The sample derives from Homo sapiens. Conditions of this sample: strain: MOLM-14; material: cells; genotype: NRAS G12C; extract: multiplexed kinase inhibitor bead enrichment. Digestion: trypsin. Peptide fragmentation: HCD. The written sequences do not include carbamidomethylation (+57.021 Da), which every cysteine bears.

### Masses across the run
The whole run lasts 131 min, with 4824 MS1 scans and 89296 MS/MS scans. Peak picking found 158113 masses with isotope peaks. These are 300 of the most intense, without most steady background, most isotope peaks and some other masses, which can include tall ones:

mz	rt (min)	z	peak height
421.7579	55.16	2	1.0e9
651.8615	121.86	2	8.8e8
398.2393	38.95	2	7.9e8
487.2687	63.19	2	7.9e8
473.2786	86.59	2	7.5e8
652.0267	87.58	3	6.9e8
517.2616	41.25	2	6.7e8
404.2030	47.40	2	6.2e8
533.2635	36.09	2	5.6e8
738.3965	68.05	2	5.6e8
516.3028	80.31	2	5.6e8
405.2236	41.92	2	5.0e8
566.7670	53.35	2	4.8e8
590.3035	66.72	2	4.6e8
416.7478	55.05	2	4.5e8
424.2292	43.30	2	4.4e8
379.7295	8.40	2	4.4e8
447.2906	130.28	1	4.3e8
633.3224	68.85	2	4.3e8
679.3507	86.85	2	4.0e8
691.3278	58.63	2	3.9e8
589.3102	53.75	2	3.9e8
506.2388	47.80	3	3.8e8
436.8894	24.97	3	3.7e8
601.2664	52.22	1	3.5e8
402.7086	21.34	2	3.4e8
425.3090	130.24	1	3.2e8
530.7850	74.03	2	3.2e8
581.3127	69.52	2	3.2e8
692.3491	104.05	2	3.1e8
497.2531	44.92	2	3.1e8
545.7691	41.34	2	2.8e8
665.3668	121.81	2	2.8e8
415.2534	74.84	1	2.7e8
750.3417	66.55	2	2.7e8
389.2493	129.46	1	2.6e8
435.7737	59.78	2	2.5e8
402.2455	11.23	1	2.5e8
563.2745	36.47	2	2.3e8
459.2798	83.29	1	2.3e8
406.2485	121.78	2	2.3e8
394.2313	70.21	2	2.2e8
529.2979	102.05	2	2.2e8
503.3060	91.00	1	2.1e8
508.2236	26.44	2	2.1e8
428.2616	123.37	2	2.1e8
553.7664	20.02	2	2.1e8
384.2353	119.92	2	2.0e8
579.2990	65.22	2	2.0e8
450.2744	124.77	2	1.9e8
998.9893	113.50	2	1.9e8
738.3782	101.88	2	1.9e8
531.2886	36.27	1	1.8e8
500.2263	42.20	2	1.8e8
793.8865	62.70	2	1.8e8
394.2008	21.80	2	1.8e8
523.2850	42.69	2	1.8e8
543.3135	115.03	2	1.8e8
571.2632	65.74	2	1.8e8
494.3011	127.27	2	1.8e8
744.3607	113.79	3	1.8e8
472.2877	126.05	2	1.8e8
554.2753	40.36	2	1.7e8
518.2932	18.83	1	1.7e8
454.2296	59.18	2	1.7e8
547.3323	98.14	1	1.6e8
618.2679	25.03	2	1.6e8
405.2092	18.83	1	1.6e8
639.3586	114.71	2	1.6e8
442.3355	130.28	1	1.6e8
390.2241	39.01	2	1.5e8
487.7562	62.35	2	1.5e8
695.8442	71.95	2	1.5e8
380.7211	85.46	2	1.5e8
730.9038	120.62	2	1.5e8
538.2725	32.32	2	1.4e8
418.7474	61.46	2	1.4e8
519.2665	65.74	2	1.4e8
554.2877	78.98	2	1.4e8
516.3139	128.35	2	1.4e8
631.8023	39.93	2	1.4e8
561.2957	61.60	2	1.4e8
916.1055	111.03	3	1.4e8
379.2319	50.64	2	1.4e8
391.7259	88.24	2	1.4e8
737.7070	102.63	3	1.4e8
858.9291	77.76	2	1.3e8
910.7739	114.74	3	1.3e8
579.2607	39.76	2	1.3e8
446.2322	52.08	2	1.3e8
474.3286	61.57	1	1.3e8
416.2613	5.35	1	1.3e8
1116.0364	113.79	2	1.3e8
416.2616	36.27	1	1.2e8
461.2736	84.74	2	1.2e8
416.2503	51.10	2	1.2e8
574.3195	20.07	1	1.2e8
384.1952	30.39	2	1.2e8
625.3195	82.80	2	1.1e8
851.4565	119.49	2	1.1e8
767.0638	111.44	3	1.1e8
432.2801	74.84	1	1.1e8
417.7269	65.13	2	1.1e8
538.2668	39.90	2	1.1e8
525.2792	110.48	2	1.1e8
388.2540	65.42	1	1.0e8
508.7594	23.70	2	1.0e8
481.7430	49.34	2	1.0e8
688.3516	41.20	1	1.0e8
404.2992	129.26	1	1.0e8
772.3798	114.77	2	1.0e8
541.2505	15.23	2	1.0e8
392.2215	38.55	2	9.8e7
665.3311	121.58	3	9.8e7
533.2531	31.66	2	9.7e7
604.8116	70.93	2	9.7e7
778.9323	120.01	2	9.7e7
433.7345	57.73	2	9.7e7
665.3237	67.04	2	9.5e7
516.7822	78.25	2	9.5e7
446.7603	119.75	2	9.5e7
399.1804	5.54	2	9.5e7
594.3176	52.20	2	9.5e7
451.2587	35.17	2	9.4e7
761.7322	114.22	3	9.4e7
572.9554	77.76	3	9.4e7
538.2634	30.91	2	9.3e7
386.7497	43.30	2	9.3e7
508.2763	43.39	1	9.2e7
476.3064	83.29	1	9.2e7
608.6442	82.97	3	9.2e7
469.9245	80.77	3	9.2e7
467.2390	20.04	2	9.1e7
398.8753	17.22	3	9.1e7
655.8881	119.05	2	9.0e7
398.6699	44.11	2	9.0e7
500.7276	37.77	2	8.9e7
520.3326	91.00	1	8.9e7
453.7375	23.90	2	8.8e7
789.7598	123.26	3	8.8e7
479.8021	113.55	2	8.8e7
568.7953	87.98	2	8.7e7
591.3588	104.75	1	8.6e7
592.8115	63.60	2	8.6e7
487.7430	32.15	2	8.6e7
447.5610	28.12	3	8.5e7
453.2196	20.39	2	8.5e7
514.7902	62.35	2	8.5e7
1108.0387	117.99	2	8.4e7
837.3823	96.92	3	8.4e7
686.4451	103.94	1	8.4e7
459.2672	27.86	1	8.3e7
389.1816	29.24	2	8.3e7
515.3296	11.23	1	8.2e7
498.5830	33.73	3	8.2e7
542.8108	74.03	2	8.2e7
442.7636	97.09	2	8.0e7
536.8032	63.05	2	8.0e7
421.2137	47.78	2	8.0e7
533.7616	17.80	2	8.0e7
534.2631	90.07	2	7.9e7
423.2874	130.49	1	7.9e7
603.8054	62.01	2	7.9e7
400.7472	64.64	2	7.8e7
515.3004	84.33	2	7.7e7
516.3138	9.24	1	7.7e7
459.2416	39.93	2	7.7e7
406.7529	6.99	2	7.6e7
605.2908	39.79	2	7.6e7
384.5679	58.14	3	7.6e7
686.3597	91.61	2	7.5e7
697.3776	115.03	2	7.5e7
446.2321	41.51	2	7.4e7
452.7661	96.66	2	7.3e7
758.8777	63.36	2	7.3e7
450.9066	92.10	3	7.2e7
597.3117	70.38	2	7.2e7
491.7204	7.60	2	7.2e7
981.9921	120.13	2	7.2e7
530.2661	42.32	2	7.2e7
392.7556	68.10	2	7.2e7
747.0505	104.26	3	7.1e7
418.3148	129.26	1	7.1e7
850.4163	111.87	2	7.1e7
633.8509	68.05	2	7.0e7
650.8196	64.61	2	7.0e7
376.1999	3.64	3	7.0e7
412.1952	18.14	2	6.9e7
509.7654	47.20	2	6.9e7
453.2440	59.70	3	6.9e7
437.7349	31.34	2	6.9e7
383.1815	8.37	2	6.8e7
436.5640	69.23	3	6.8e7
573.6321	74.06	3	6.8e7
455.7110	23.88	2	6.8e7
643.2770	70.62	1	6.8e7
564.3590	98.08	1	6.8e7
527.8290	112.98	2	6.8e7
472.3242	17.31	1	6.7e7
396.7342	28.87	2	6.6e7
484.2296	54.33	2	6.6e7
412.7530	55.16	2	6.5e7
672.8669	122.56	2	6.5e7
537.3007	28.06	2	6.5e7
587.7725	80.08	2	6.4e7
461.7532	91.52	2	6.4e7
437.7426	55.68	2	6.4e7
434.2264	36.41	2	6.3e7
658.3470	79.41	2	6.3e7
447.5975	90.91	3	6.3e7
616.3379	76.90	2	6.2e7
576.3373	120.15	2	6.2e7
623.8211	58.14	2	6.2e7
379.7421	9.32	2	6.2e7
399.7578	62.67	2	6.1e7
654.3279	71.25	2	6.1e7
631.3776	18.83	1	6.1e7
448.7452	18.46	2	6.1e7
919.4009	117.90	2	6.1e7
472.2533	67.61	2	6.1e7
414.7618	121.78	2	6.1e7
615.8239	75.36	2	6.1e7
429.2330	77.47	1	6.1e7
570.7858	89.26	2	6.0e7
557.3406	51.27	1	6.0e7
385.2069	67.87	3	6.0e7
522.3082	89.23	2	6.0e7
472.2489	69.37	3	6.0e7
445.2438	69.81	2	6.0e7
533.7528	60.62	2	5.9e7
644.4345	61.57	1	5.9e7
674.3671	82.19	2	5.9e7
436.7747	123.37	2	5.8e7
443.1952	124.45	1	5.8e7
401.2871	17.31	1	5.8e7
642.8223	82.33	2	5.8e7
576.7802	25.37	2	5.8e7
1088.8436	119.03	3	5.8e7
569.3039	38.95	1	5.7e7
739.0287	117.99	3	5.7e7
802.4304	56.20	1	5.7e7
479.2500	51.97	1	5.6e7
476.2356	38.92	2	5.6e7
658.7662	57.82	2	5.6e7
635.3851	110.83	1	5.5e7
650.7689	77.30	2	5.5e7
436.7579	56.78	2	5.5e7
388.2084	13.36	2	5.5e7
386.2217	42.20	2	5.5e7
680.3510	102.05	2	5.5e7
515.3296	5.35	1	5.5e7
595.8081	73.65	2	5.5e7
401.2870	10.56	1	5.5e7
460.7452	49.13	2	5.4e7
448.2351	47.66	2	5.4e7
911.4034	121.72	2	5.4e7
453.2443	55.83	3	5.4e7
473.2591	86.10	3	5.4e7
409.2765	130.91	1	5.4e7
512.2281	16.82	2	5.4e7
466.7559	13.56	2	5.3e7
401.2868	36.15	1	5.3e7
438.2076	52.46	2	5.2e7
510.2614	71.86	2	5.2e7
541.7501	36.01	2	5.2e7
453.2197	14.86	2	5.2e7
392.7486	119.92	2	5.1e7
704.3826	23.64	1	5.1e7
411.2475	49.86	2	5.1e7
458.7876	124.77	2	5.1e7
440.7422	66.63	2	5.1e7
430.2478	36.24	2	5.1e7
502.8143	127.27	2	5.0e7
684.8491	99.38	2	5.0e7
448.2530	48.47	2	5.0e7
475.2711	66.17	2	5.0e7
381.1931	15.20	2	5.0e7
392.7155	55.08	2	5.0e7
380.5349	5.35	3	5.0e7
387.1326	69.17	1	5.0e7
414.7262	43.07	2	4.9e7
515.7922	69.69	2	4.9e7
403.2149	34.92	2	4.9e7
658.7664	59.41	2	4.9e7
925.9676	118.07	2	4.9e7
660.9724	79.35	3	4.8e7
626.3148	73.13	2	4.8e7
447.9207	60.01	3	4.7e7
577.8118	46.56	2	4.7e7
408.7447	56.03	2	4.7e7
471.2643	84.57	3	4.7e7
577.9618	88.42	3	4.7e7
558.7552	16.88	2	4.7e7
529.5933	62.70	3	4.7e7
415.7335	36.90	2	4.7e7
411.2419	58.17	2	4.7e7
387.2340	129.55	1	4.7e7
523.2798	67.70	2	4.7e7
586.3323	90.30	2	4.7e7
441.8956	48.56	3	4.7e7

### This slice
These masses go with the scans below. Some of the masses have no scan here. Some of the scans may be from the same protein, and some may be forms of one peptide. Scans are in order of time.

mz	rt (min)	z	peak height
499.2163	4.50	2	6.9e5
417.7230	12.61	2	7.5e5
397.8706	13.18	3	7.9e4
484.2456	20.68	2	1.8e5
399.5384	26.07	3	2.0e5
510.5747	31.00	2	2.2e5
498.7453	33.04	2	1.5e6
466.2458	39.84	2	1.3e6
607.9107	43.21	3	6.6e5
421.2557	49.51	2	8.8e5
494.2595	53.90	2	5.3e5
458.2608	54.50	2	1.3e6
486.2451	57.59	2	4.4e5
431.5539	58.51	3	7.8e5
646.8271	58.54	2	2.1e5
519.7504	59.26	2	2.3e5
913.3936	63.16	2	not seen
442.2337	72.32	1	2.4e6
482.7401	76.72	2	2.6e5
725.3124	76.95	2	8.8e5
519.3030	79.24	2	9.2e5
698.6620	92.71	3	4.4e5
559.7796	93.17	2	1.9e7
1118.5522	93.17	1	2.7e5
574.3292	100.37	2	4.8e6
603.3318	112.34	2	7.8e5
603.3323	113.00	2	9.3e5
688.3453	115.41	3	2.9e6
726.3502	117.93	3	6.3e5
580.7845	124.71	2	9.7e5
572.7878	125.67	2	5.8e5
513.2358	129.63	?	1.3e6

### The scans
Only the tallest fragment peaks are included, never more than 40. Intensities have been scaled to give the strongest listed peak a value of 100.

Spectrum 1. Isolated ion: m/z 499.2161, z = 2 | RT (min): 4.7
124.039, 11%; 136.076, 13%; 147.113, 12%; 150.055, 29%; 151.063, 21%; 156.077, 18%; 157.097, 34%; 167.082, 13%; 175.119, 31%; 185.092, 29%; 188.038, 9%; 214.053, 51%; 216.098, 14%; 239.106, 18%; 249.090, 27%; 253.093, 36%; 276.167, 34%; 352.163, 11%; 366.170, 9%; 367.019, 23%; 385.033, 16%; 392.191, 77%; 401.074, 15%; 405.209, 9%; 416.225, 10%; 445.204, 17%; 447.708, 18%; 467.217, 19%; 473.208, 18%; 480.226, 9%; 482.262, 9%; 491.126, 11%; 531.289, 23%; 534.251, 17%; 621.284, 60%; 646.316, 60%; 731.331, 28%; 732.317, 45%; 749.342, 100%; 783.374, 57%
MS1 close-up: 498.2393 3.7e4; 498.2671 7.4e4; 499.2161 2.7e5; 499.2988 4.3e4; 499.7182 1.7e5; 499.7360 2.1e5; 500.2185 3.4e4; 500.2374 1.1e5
What each peak is:
175.119  y1 +R
276.167  y2 +T
405.209  y3 +E
534.251  y4 +E
621.284  y5 +S
749.342  y6 +Q
249.090  b2 +TM[+15.9949]
731.331  y6-H2O
732.317  y6-NH3
366.170  y6-H2O(2+)
185.092  b2-CH4SO
467.217  p-CH4SO(2+)
Ranked matches:
1. TM[+15.9949]QSEETR: very strong

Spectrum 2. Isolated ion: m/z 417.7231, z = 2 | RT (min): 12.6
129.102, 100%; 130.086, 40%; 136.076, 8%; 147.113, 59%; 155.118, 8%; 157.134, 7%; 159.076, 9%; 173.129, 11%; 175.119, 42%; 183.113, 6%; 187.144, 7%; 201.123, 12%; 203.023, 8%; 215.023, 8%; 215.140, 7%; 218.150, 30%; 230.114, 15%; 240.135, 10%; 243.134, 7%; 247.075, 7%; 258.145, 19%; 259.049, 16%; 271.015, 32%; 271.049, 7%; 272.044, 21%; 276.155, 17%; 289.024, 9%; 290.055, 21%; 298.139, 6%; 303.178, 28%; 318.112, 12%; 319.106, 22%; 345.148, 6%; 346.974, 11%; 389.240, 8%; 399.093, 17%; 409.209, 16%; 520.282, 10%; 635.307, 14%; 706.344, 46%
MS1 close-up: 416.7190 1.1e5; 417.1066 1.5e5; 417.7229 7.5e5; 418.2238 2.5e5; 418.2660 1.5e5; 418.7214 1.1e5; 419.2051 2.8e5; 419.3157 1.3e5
What each peak is:
147.113  y1 +K
276.155  y2 +E
389.240  y3 +L
520.282  y4 +M
635.307  y5 +D
706.344  y6 +A
129.102  y1-H2O
130.086  y1-NH3
258.145  y2-H2O
183.113  b2-NH3
298.139  b3-NH3
409.209  p-NH3(2+)
318.112  internal ADM
Ranked matches:
1. KADMLEK: very strong

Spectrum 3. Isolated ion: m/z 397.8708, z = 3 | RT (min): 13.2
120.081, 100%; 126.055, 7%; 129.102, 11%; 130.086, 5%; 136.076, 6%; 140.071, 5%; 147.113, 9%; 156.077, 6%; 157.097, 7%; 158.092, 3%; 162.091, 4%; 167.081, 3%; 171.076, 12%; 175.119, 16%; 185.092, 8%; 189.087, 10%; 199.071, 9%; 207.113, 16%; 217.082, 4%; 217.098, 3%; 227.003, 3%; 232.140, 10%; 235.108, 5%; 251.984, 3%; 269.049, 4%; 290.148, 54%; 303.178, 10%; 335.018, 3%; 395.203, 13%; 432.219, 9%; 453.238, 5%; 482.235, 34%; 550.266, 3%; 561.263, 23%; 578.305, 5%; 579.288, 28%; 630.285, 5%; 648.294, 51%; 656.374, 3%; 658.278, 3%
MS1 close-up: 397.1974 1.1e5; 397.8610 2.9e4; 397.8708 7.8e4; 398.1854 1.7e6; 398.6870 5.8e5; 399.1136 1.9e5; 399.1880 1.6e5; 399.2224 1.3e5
What each peak is:
175.119  y1 +R
232.140  y2 +G
395.203  y3 +Y
482.235  y4 +S
579.288  y5 +P
290.148  y5(2+)
158.092  y1-NH3
136.076  Imm-Y
Ranked matches:
1. VDGPRSPSYGR isolated at M+1: very strong

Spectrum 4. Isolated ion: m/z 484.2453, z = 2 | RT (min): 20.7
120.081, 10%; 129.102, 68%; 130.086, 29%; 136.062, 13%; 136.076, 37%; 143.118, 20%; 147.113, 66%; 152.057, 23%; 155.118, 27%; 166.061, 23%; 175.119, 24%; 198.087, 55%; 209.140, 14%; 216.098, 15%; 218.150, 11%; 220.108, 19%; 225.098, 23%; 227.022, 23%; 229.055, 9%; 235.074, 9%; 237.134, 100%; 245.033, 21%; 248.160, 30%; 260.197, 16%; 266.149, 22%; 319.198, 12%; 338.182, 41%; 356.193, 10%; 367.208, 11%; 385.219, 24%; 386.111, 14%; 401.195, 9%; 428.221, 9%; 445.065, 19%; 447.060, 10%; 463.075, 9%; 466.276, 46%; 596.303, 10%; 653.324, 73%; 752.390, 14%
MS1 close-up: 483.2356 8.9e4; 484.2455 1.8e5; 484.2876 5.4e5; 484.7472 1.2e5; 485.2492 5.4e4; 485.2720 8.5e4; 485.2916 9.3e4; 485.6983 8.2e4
What each peak is:
147.113  y1 +K
218.150  y2 +A
319.198  y3 +T
596.303  y6 +GGY
653.324  y7 +G
752.390  y8 +V
216.098  b3 +GSA
129.102  y1-H2O
130.086  y1-NH3
198.087  b3-H2O
136.076  Imm-Y
Ranked matches:
1. GSAVGGGYTAK: very strong

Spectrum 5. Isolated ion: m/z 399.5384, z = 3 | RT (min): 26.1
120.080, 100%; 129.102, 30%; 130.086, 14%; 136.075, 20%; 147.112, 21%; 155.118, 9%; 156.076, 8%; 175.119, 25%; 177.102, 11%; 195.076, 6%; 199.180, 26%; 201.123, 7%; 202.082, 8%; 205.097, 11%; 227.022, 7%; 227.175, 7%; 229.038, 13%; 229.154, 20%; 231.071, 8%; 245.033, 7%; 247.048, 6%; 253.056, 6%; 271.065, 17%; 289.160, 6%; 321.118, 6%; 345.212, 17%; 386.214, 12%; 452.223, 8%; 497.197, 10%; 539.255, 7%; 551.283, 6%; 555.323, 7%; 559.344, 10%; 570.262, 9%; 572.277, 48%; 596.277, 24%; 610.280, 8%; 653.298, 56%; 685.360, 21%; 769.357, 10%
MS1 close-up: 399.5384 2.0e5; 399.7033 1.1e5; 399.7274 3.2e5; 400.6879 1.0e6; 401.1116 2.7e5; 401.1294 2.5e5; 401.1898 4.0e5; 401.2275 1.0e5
What each peak is:
175.119  y1 +R
570.262  y4 +HEE
769.357  y6 +AQ
202.082  b2 +SN
Ranked matches:
1. SNLIAQHEER: weak

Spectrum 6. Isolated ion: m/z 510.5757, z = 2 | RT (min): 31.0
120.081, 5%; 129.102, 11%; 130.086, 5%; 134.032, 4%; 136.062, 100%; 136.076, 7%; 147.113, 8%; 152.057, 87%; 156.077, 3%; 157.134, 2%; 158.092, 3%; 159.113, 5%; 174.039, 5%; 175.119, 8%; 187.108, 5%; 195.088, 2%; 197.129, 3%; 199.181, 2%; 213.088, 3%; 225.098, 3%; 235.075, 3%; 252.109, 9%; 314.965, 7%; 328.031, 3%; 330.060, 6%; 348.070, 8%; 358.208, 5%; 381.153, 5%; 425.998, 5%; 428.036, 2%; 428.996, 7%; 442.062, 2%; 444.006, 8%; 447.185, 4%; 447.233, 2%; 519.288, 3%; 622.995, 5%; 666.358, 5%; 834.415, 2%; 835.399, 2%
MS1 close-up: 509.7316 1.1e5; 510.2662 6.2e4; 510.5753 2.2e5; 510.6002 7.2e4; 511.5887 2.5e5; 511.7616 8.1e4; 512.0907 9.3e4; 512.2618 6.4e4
What each peak is: none
Ranked matches: unassigned

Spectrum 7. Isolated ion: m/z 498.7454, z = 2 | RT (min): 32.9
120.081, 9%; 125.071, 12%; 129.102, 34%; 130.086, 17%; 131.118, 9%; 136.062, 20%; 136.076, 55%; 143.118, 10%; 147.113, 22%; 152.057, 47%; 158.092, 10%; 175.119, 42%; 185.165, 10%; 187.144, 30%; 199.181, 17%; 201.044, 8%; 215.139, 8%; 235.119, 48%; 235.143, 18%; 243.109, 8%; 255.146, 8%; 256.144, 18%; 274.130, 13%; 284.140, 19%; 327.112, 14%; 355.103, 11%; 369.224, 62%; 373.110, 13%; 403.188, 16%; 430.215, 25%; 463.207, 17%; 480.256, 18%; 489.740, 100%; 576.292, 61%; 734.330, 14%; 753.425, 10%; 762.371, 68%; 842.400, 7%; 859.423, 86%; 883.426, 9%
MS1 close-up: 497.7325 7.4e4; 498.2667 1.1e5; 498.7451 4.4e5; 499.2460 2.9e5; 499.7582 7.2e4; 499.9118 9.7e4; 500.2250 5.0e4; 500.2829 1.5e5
What each peak is:
175.119  y1 +R
463.207  y3 +CQ
576.292  y4 +I
762.371  y5 +W
859.423  y6 +P
430.215  y6(2+)
235.119  b2 +HP
158.092  y1-NH3
842.400  y6-NH3
403.188  b3-H2O
489.740  p-H2O(2+)
256.144  internal PW-CO
284.140  internal PW
Ranked matches:
1. HPWICQR: very strong

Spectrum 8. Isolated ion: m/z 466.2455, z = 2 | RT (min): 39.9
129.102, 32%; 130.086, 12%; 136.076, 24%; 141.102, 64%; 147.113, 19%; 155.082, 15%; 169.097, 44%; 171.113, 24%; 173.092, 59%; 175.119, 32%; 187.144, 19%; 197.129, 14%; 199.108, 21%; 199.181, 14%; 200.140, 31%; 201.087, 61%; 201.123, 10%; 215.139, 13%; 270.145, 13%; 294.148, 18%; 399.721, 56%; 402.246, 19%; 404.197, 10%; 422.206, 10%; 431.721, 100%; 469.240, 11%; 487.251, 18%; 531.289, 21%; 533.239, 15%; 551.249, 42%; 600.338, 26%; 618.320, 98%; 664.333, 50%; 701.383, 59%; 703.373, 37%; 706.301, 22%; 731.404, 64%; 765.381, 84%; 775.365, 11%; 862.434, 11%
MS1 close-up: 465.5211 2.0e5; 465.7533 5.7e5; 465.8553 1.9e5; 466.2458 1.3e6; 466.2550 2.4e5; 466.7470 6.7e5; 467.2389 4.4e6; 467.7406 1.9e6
What each peak is:
175.119  y1 +R
402.246  y3 +LN
531.289  y4 +E
618.320  y5 +S
731.404  y6 +I
201.087  b2 +AE
173.092  a2
Ranked matches:
1. AEISELNR: very strong
Probably co-isolated: APTIEQM[+15.9949]K, charge 2, m/z 467.24; its peaks: y1 147.113, b2 169.097, b3 270.145, y2 294.148, y3 422.206, y4 551.249, y5 664.333, y6 765.381, y7 862.434

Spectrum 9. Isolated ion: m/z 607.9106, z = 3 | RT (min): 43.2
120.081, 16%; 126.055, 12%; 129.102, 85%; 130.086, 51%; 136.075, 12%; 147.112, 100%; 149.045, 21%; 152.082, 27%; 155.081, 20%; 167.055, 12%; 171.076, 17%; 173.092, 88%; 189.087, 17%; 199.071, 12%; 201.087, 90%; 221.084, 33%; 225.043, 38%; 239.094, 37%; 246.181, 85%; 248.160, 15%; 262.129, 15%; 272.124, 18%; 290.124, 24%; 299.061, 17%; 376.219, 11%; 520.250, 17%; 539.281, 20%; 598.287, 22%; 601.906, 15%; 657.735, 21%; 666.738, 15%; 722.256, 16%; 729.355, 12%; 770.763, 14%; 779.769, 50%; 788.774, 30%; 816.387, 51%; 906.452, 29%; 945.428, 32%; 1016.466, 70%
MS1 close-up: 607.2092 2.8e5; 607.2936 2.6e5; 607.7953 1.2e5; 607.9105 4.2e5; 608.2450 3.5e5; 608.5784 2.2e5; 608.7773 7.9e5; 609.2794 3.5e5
What each peak is:
147.112  y1 +K
246.181  y2 +V
129.102  y1-H2O
130.086  y1-NH3
199.071  b2-H2O
189.087  a2
601.906  p-H2O(3+)
Ranked matches:
1. ESTESSNTTIEDEDVK with a calcium ion in place of two protons (+37.947 Da) (unlocalised): weak

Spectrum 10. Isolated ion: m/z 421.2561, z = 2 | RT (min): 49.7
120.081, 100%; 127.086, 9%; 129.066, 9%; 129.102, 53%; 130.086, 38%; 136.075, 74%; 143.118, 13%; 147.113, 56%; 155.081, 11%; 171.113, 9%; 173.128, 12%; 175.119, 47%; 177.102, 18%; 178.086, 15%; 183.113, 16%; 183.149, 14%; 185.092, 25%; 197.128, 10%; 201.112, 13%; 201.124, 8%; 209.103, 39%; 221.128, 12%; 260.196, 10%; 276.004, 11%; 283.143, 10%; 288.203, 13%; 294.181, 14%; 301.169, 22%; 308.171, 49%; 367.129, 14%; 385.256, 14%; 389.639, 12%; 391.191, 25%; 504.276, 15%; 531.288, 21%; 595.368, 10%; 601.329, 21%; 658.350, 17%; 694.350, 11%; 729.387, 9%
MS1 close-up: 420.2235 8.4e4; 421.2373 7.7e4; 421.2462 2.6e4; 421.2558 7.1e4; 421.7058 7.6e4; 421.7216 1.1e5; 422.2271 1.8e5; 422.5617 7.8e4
What each peak is:
175.119  y1 +R
288.203  y2 +L
595.368  y5 +GLH
120.081  Imm-F
Ranked matches:
1. VFGLHLR: moderate

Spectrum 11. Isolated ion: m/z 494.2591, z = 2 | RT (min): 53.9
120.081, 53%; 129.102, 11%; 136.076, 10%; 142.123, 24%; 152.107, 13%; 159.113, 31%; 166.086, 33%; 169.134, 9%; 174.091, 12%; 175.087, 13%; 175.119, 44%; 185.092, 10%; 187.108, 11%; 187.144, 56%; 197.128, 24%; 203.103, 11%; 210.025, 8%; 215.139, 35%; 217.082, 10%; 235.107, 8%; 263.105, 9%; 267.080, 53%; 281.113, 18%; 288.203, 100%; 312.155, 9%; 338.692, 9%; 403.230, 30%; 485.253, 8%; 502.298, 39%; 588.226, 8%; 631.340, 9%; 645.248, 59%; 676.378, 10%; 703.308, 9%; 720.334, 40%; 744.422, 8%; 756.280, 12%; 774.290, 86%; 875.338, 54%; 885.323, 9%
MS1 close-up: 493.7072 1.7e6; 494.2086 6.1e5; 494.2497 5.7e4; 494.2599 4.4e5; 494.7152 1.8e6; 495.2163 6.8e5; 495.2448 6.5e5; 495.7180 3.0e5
What each peak is:
175.119  y1 +R
403.230  y3 +EV
502.298  y4 +V
631.340  y5 +E
744.422  y6 +L
485.253  p-H2O(2+)
Ranked matches:
1. QDLEVEVR: strong

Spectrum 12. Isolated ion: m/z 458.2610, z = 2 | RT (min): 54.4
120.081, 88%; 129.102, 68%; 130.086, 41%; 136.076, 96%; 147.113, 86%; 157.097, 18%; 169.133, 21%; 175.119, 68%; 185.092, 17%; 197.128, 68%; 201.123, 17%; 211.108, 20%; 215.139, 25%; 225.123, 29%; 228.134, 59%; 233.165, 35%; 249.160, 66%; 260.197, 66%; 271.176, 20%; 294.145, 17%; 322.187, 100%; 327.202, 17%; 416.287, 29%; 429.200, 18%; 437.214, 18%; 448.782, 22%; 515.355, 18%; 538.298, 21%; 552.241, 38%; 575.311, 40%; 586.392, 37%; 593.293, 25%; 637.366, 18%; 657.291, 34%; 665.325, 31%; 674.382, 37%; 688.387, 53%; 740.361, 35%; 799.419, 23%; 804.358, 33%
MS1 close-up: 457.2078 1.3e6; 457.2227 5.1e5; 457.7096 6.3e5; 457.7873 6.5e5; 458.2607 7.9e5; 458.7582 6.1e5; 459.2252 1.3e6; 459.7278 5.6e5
What each peak is:
147.113  y1 +K
260.197  y2 +L
688.387  y6
228.134  b2 +VQ
129.102  y1-H2O
130.086  y1-NH3
799.419  y7-NH3
211.108  b2-NH3
429.200  internal LAED
Ranked matches:
1. VQLAEDLK: very strong

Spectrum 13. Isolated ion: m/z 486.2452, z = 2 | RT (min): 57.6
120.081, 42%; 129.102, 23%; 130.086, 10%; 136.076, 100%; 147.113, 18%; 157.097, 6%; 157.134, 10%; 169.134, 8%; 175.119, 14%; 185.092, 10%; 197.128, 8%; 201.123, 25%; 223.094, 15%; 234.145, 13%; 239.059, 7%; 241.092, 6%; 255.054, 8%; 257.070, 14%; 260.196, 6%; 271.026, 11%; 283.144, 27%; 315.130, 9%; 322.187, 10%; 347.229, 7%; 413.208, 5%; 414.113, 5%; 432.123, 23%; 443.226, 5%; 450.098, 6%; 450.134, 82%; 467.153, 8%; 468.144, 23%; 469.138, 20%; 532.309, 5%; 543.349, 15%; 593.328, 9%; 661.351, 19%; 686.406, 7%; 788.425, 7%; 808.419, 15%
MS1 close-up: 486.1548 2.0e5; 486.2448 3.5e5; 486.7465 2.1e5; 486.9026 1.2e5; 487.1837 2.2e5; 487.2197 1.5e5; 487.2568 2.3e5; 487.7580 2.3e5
What each peak is:
147.113  y1 +K
234.145  y2 +S
347.229  y3 +L
532.309  y5 +NA
661.351  y6 +E
808.419  y7 +F
129.102  y1-H2O
130.086  y1-NH3
201.123  y4-NH3(2+)
283.144  a2
315.130  internal ENA
120.081  Imm-F
136.076  Imm-Y
Ranked matches:
1. YFENALSK: very strong

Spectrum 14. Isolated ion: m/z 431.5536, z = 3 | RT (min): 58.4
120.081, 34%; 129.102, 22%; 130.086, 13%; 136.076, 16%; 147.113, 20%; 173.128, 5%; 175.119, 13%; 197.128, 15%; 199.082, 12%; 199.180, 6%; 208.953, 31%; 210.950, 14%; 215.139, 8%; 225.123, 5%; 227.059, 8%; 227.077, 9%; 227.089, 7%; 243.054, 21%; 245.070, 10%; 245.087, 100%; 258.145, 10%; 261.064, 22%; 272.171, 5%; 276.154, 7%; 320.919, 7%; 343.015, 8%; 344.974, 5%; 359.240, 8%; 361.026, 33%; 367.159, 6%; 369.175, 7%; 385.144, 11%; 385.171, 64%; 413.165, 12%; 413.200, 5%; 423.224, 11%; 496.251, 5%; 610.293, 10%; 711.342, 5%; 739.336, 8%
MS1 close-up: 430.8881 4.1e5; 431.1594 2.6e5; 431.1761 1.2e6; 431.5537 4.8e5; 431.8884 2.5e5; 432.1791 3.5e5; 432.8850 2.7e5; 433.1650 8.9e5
What each peak is:
147.113  y1 +K
276.154  y2 +E
423.224  y3 +F
129.102  y1-H2O
130.086  y1-NH3
258.145  y2-H2O
225.123  b2-H2O
496.251  b4-H2O
610.293  b5-H2O
739.336  b6-H2O
215.139  a2
120.081  Imm-F
Ranked matches:
1. ELDRNELFEK: strong

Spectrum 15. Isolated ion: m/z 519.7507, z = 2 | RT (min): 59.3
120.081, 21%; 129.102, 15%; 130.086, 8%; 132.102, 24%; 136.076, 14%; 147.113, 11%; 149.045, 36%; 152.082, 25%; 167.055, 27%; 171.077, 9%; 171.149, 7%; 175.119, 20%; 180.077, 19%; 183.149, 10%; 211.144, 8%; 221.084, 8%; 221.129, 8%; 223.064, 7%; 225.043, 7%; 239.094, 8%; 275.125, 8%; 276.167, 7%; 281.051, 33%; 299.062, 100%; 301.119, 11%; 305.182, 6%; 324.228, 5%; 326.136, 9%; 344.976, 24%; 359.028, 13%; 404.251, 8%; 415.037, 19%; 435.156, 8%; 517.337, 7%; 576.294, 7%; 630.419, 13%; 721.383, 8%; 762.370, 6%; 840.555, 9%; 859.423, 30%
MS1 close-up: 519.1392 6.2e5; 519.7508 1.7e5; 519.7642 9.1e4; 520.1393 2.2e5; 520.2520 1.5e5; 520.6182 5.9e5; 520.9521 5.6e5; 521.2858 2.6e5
Against scan 7, the neutral mass is about 42.01 Da heavier. Recurring here: scan 7's y1, y5 and y6.
What each peak is:
175.119  y1 +R
762.370  y5
859.423  y6 +P
180.077  b1 +[+42.0106]-H
576.294  b4 +PWI
152.082  a1
Ranked matches:
1. [+42.0106]-HPWICQR: strong

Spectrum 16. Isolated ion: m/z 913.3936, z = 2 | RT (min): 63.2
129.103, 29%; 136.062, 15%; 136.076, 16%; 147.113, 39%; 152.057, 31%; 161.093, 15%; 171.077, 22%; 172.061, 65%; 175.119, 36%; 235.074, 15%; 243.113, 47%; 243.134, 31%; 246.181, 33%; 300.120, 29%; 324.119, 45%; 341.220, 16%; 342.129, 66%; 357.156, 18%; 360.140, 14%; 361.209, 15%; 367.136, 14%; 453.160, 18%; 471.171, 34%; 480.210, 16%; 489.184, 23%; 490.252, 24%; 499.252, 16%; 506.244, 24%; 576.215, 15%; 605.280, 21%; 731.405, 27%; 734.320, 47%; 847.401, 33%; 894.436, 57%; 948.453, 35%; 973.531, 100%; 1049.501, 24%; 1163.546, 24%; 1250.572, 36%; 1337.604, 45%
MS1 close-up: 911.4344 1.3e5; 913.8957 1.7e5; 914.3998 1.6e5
What each peak is:
147.113  y1 +K
246.181  y2 +V
361.209  y3 +D
490.252  y4 +E
605.280  y5 +D
734.320  y6 +E
847.401  y7 +I
948.453  y8 +T
1049.501  y9 +T
1163.546  y10 +N
1250.572  y11 +S
1337.604  y12 +S
172.061  b1 +[+42.0106]-E
360.140  b3 +ST
489.184  b4 +E
576.215  b5 +S
129.103  y1-H2O
342.129  b3-H2O
471.171  b4-H2O
243.134  internal IE
Ranked matches:
1. [+42.0106]-ESTESSNTTIEDEDVK: strong

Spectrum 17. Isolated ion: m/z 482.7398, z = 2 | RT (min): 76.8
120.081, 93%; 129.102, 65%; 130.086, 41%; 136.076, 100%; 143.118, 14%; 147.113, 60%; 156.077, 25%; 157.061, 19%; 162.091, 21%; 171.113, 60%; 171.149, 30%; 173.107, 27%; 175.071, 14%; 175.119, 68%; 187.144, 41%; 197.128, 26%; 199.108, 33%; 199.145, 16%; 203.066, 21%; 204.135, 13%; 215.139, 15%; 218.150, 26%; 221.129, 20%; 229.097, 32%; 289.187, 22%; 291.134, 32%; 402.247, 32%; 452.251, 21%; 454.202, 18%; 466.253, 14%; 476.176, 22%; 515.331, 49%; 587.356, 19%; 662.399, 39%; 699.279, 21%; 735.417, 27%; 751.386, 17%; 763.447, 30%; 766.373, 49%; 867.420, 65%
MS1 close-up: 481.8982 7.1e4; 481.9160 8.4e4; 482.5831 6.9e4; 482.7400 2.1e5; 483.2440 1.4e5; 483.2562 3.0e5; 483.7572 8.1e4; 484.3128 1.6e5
What each peak is:
147.113  y1 +K
218.150  y2 +A
289.187  y3 +A
452.251  y4 +Y
766.373  y7 +GQE
867.420  y8 +T
199.108  b2 +PT
129.102  y1-H2O
130.086  y1-NH3
171.113  a2
136.076  Imm-Y
Ranked matches:
1. PTGQEYAAK: very strong

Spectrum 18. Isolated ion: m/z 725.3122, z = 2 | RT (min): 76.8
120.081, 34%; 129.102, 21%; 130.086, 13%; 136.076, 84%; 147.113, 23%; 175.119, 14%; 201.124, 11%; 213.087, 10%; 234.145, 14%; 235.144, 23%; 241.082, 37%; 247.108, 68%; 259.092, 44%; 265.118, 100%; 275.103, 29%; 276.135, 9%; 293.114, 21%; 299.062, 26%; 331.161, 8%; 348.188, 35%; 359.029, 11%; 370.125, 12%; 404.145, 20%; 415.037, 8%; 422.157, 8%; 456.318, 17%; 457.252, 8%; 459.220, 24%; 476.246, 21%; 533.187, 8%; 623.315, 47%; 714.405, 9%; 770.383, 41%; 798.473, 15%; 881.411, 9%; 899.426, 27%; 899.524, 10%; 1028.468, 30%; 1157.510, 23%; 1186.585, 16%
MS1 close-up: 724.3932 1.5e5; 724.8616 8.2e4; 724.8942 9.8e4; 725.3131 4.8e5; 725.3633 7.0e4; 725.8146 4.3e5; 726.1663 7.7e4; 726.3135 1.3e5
What each peak is:
147.113  y1 +K
234.145  y2 +S
348.188  y3 +N
476.246  y4 +Q
623.315  y5 +F
770.383  y6 +F
899.426  y7 +E
1028.468  y8 +E
1157.510  y9 +E
293.114  b2 +EY
422.157  b3 +E
129.102  y1-H2O
130.086  y1-NH3
331.161  y3-NH3
459.220  y4-NH3
881.411  y7-H2O
275.103  b2-H2O
404.145  b3-H2O
533.187  b4-H2O
265.118  a2
241.082  internal EE-H2O
259.092  internal EE
276.135  internal FQ
120.081  Imm-F
136.076  Imm-Y
Ranked matches:
1. EYEEEFFQNSK: very strong

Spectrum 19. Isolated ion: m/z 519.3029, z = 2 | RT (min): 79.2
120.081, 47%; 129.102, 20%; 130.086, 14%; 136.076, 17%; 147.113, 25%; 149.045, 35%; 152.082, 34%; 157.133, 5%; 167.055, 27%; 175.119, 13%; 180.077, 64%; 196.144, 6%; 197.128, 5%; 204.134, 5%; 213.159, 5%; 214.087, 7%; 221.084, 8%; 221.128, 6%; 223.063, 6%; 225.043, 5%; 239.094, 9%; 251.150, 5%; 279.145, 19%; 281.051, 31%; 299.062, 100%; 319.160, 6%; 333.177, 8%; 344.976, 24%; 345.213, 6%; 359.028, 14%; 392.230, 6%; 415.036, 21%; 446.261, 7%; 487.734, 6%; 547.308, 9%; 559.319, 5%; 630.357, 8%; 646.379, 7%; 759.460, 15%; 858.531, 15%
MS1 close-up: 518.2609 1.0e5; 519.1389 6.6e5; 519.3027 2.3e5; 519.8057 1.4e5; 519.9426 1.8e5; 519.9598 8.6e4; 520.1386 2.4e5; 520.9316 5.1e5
What each peak is:
147.113  y1 +K
333.177  y3 +GE
446.261  y4 +L
547.308  y5 +T
646.379  y6 +V
759.460  y7 +L
858.531  y8 +V
180.077  b1 +[+42.0106]-H
279.145  b2 +V
392.230  b3 +L
129.102  y1-H2O
130.086  y1-NH3
152.082  a1
251.150  a2
Ranked matches:
1. [+42.0106]-HVLVTLGEK: strong

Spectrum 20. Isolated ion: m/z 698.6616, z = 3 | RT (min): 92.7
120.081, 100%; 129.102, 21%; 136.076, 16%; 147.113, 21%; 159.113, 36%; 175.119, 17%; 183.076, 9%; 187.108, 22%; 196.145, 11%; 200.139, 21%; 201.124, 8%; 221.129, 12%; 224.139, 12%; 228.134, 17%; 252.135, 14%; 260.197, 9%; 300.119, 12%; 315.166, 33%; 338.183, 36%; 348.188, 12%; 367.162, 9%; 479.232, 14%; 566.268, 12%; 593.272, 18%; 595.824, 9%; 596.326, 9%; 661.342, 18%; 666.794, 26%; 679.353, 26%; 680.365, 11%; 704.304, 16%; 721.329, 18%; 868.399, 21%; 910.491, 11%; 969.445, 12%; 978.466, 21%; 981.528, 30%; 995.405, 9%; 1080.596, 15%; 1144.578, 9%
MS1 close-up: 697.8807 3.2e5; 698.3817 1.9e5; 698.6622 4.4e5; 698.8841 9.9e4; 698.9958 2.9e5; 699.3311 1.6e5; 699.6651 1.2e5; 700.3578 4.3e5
What each peak is:
147.113  y1 +K
348.188  y3 +NS
593.272  y5 +NM
721.329  y6 +Q
868.399  y7 +F
969.445  y8 +T
228.134  b2 +NL
479.232  b4 +NH
566.268  b5 +S
679.353  b6 +L
978.466  b9 +PSD
129.102  y1-H2O
704.304  y6-NH3
661.342  b6-H2O
200.139  a2
201.124  internal SL
300.119  internal PSD
338.183  internal HSL
120.081  Imm-F
Ranked matches:
1. NLNHSLPSDFTFQNMNSK: very strong

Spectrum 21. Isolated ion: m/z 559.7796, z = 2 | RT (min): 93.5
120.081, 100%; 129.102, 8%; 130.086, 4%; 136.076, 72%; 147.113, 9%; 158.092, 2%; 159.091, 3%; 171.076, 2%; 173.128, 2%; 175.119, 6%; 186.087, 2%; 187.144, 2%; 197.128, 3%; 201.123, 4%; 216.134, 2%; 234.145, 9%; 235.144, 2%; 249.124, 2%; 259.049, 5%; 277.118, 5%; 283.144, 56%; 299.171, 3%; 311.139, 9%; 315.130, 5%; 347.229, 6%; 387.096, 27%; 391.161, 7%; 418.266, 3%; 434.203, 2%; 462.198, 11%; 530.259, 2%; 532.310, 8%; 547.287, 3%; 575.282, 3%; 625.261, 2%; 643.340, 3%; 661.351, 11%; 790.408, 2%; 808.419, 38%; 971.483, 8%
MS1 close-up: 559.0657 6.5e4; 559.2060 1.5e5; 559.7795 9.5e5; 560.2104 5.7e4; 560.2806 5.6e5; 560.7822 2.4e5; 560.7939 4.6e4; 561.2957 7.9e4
Compared with scan 13, this peptide measures about 147.07 Da heavier. Recurring here: that scan's y1, y2, y3, y5, y6 and y7.
What each peak is:
147.113  y1 +K
234.145  y2 +S
347.229  y3 +L
418.266  y4 +A
532.310  y5 +N
661.351  y6 +E
808.419  y7 +F
971.483  y8 +Y
311.139  b2 +FY
129.102  y1-H2O
130.086  y1-NH3
216.134  y2-H2O
201.123  y4-NH3(2+)
643.340  y6-H2O
790.408  y7-H2O
283.144  a2
158.092  internal NA-CO
186.087  internal NA
249.124  internal FE-CO
277.118  internal FE
299.171  internal NAL
315.130  internal ENA
391.161  internal FEN
462.198  internal FENA
120.081  Imm-F
136.076  Imm-Y
Ranked matches:
1. FYFENALSK: very strong

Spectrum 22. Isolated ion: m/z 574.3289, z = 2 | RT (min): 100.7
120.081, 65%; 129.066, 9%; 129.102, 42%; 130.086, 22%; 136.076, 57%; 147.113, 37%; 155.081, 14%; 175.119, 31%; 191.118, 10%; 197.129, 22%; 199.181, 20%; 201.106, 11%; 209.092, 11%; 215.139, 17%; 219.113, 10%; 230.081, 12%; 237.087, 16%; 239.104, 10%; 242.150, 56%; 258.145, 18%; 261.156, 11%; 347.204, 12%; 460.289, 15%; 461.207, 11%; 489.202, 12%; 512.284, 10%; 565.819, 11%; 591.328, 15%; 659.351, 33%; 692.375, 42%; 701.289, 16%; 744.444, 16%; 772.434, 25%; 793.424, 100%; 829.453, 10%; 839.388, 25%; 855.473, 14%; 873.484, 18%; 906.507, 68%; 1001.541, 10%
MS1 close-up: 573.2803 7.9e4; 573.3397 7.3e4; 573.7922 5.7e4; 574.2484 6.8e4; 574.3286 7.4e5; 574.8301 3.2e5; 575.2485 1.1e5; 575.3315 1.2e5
What each peak is:
175.119  y1 +R
347.204  y3 +AT
460.289  y4 +L
591.328  y5 +M
692.375  y6 +T
793.424  y7 +T
906.507  y8 +L
129.066  b2 +GA
242.150  b3 +I
565.819  p-NH3(2+)
Ranked matches:
1. GAILTTMLATR: very strong

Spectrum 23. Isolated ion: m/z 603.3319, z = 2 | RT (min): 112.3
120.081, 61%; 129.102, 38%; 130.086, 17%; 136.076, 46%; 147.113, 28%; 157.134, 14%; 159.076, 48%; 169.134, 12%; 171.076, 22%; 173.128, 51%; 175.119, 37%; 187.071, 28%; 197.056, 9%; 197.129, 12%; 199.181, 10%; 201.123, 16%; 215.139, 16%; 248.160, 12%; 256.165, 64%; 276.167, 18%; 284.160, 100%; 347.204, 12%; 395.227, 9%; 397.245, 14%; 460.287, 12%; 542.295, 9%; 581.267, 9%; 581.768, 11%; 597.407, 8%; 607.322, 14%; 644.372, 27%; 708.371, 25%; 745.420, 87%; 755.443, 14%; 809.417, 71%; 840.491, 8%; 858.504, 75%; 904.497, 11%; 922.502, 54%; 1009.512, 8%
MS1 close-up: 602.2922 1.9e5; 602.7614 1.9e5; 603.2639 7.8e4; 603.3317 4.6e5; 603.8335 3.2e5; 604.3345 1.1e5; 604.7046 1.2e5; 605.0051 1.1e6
Relative to scan 22, this peptide measures about 58.01 Da heavier. Shared peaks include scan 22's y1, y3 and y4.
What each peak is:
175.119  y1 +R
276.167  y2 +T
347.204  y3 +A
460.287  y4 +L
607.322  y5 +M[+15.9949]
708.371  y6 +T
809.417  y7 +T
922.502  y8 +L
171.076  b2 +[+42.0106]-GA
284.160  b3 +I
397.245  b4 +L
644.372  y6-CH4SO
745.420  y7-CH4SO
858.504  y8-CH4SO
904.497  y8-H2O
256.165  a3
Ranked matches:
1. [+42.0106]-GAILTTM[+15.9949]LATR: strong

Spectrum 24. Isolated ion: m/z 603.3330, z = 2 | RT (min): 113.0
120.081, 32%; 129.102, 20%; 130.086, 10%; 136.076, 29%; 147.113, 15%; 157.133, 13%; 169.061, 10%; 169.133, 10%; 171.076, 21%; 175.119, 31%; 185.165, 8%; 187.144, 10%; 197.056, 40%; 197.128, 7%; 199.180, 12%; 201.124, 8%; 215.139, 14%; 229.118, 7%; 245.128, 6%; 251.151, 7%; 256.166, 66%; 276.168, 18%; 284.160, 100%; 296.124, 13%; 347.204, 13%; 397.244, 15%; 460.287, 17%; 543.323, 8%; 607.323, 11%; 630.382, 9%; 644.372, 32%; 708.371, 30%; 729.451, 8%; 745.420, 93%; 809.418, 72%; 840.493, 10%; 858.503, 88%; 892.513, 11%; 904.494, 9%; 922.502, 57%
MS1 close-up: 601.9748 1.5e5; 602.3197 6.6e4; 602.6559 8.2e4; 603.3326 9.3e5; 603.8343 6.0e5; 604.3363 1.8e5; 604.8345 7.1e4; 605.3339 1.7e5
The same precursor as scan 23. Shared peaks include scan 23's y1, y2, y3, y4, y5, y6, y7 and y8.
What each peak is:
175.119  y1 +R
276.168  y2 +T
347.204  y3 +A
460.287  y4 +L
607.323  y5 +M[+15.9949]
708.371  y6 +T
809.418  y7 +T
922.502  y8 +L
171.076  b2 +[+42.0106]-GA
284.160  b3 +I
397.244  b4 +L
543.323  y5-CH4SO
644.372  y6-CH4SO
745.420  y7-CH4SO
858.503  y8-CH4SO
904.494  y8-H2O
256.166  a3
187.144  internal LT-CO
197.128  internal LT-H2O
215.139  internal LT
Ranked matches:
1. [+42.0106]-GAILTTM[+15.9949]LATR: strong

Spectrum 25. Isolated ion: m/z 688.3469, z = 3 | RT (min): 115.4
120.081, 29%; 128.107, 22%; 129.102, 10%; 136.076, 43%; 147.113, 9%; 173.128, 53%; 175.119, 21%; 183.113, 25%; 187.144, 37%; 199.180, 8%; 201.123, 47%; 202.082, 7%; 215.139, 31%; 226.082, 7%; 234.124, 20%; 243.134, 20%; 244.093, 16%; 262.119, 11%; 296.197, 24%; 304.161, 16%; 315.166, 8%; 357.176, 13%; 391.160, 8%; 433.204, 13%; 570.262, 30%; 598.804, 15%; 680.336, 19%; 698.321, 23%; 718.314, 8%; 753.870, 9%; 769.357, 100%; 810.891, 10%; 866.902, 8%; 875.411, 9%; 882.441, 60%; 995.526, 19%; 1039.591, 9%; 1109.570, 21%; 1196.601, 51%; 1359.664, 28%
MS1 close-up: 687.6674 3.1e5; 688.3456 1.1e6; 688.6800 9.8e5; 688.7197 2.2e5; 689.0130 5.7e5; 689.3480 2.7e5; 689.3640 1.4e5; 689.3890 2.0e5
What each peak is:
175.119  y1 +R
304.161  y2 +E
433.204  y3 +E
570.262  y4 +H
698.321  y5 +Q
769.357  y6 +A
882.441  y7 +I
995.526  y8 +L
1109.570  y9 +N
1196.601  y10 +S
598.804  y10(2+)
1359.664  y11 +Y
680.336  y11(2+)
753.870  y12(2+) +F
810.891  y13(2+) +N
875.411  y14(2+) +E
201.123  b2 +VT
866.902  y14-NH3(2+)
183.113  b2-H2O
296.197  b3-H2O
173.128  a2
187.144  internal TL-CO
202.082  internal SN
215.139  internal TL
226.082  internal EN-H2O
234.124  internal NF-CO
243.134  internal LE
244.093  internal EN
262.119  internal NF
315.166  internal SNL
357.176  internal LEN
391.160  internal ENF
120.081  Imm-F
136.076  Imm-Y
Ranked matches:
1. VTLENFYSNLIAQHEER: very strong

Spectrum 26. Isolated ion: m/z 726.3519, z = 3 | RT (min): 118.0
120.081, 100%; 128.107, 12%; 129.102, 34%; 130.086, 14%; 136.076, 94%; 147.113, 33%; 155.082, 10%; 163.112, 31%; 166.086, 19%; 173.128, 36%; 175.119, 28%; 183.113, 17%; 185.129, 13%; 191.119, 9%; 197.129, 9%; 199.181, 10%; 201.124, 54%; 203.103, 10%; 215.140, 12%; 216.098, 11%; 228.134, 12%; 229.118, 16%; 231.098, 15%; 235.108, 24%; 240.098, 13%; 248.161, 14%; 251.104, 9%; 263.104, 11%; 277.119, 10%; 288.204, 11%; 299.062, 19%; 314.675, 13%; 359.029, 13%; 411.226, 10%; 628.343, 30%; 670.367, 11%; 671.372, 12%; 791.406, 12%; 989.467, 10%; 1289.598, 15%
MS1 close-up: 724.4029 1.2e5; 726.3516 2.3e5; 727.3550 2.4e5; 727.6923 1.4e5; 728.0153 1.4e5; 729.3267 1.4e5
What each peak is:
147.113  y1 +K
248.161  y2 +T
411.226  y3 +Y
201.124  b2 +VT
129.102  y1-H2O
130.086  y1-NH3
183.113  b2-H2O
173.128  a2
185.129  internal AI
203.103  internal TE-CO
228.134  internal IN
231.098  internal TE
235.108  internal AY
263.104  internal DF
277.119  internal FE
120.081  Imm-F
136.076  Imm-Y
Ranked matches:
1. VTEQLIEAINNGDFEAYTK + a sodium ion in place of a proton (+21.982 Da) (site open): weak

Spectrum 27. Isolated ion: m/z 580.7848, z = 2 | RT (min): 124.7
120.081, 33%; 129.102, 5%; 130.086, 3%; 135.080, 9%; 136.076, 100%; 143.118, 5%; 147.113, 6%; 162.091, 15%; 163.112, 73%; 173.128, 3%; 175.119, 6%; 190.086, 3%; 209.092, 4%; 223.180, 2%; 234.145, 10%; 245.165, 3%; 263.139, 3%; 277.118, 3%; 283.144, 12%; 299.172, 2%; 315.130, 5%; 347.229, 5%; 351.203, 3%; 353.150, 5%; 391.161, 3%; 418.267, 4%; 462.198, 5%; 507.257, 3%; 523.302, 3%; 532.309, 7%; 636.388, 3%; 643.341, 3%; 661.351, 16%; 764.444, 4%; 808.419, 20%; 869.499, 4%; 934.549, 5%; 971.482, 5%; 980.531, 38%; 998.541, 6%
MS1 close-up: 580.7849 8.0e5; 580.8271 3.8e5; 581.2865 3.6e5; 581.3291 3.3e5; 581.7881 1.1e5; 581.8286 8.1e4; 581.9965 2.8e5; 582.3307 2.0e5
Compared with scan 21, this peptide measures about 42.01 Da heavier. Shared peaks include scan 21's y1, y2, y3, y4, y5, y6, y7 and y8. Moved by the same mass: scan 21's b2 to 353.150.
What each peak is:
147.113  y1 +K
234.145  y2 +S
347.229  y3 +L
418.267  y4 +A
532.309  y5 +N
661.351  y6 +E
808.419  y7 +F
971.482  y8 +Y
190.086  b1 +[+42.0106]-F
353.150  b2 +Y
129.102  y1-H2O
130.086  y1-NH3
643.341  y6-H2O
162.091  a1
277.118  internal FE
299.172  internal NAL
315.130  internal ENA
391.161  internal FEN
462.198  internal FENA
120.081  Imm-F
136.076  Imm-Y
Ranked matches:
1. [+42.0106]-FYFENALSK: strong

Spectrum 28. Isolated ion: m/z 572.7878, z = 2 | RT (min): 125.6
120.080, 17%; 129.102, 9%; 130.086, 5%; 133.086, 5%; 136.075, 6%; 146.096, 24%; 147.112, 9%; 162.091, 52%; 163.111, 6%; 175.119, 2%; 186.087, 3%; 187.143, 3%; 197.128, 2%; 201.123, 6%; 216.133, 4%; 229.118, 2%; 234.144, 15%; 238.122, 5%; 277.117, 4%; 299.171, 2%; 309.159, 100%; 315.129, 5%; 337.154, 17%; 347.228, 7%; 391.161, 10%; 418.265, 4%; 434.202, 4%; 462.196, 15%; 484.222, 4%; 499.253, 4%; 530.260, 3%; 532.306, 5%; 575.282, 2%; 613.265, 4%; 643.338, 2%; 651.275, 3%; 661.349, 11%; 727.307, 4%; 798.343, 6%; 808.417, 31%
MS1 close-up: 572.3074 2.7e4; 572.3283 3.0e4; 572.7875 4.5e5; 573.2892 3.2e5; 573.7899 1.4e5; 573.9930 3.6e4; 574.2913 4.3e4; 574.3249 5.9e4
Against scan 21, the neutral mass is about 26.02 Da heavier. The peaks in common include scan 21's y1, y2, y3, y4, y5, y6 and y7. Moved by the same mass: that scan's b2 to 337.154.
What each peak is:
147.112  y1 +K
234.144  y2 +S
347.228  y3 +L
418.265  y4 +A
532.306  y5 +N
661.349  y6 +E
808.417  y7 +F
337.154  b2 +[+26.0157]-FY
484.222  b3 +F
613.265  b4 +E
727.307  b5 +N
798.343  b6 +A
129.102  y1-H2O
130.086  y1-NH3
216.133  y2-H2O
201.123  y4-NH3(2+)
643.338  y6-H2O
146.096  a1
309.159  a2
186.087  internal NA
277.117  internal FE
299.171  internal NAL
315.129  internal ENA
391.161  internal FEN
462.196  internal FENA
120.080  Imm-F
136.075  Imm-Y
Ranked matches:
1. [+26.0157]-FYFENALSK: strong

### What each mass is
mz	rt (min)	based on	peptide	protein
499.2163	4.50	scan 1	TM[+15.9949]QSEETR	CAMK2D
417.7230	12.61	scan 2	KADMLEK	STK38
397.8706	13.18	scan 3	VDGPRSPSYGR isolated at M+1	SRSF1
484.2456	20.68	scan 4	GSAVGGGYTAK	OPA1
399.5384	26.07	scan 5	SNLIAQHEER (uncertain)	STK38, if the peptide is right
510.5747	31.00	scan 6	unassigned	-
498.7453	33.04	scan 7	HPWICQR	CAMK2D
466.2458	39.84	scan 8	AEISELNR	KRT72 (or a close relative), a contaminant
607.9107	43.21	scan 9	ESTESSNTTIEDEDVK, carrying a calcium ion in place of two protons (+37.947 Da) at an undetermined site (only a guess)	CAMK2D, if the peptide is right
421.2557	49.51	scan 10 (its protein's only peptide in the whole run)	VFGLHLR (uncertain)	NDN, if the peptide is right (rests on one peptide)
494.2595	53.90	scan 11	QDLEVEVR	ESYT2
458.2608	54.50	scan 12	VQLAEDLK	OPA1
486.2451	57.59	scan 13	YFENALSK	CAMK2D
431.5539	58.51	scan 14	ELDRNELFEK	OPA1
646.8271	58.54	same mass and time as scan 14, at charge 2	ELDRNELFEK	OPA1
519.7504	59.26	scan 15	[+42.0106]-HPWICQR	CAMK2D
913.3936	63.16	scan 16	[+42.0106]-ESTESSNTTIEDEDVK	CAMK2D
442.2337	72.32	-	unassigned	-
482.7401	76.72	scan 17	PTGQEYAAK	CAMK2D
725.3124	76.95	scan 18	EYEEEFFQNSK	OPA1
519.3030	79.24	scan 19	[+42.0106]-HVLVTLGEK	MYL6
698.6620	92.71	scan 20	NLNHSLPSDFTFQNMNSK	STK38
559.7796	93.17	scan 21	FYFENALSK	CAMK2D
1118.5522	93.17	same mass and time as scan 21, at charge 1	FYFENALSK	CAMK2D
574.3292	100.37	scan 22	GAILTTMLATR	CAMK2D (or a close relative)
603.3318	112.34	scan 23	[+42.0106]-GAILTTM[+15.9949]LATR	CAMK2D (or a close relative)
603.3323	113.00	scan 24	[+42.0106]-GAILTTM[+15.9949]LATR	CAMK2D (or a close relative)
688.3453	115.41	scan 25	VTLENFYSNLIAQHEER	STK38
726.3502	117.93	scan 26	VTEQLIEAINNGDFEAYTK, carrying a sodium ion in place of a proton (+21.982 Da) at an undetermined site (only a guess)	CAMK2D, if the peptide is right
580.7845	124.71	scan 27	[+42.0106]-FYFENALSK	CAMK2D
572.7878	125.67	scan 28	[+26.0157]-FYFENALSK	CAMK2D
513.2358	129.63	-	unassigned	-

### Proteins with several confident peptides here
- Scans 1, 7, 13, 15, 16, 17, 21, 22, 23, 24, 27 and 28: 7 peptides of Calcium/calmodulin-dependent protein kinase type II subunit delta (CAMK2D, Q13557). These scans cover residues 35-43, 269-275, 302-312, 329-344, 397-405 and 446-453 of its 499 residues. 1 of the peptides could also come from a close relative. Scans 9 and 26 may belong here too.
- Scans 2, 20 and 25: 3 peptides of Serine/threonine-protein kinase 38 (STK38, Q15208). These scans cover residues 25-41, 122-128 and 248-265 of its 465 residues. Scan 5 may belong here too.
- Scans 4, 12, 14 and 18: 4 peptides of Dynamin-like GTPase OPA1, mitochondrial (OPA1, O60313). These scans cover residues 106-116, 517-527, 587-596 and 933-940 of its 960 residues.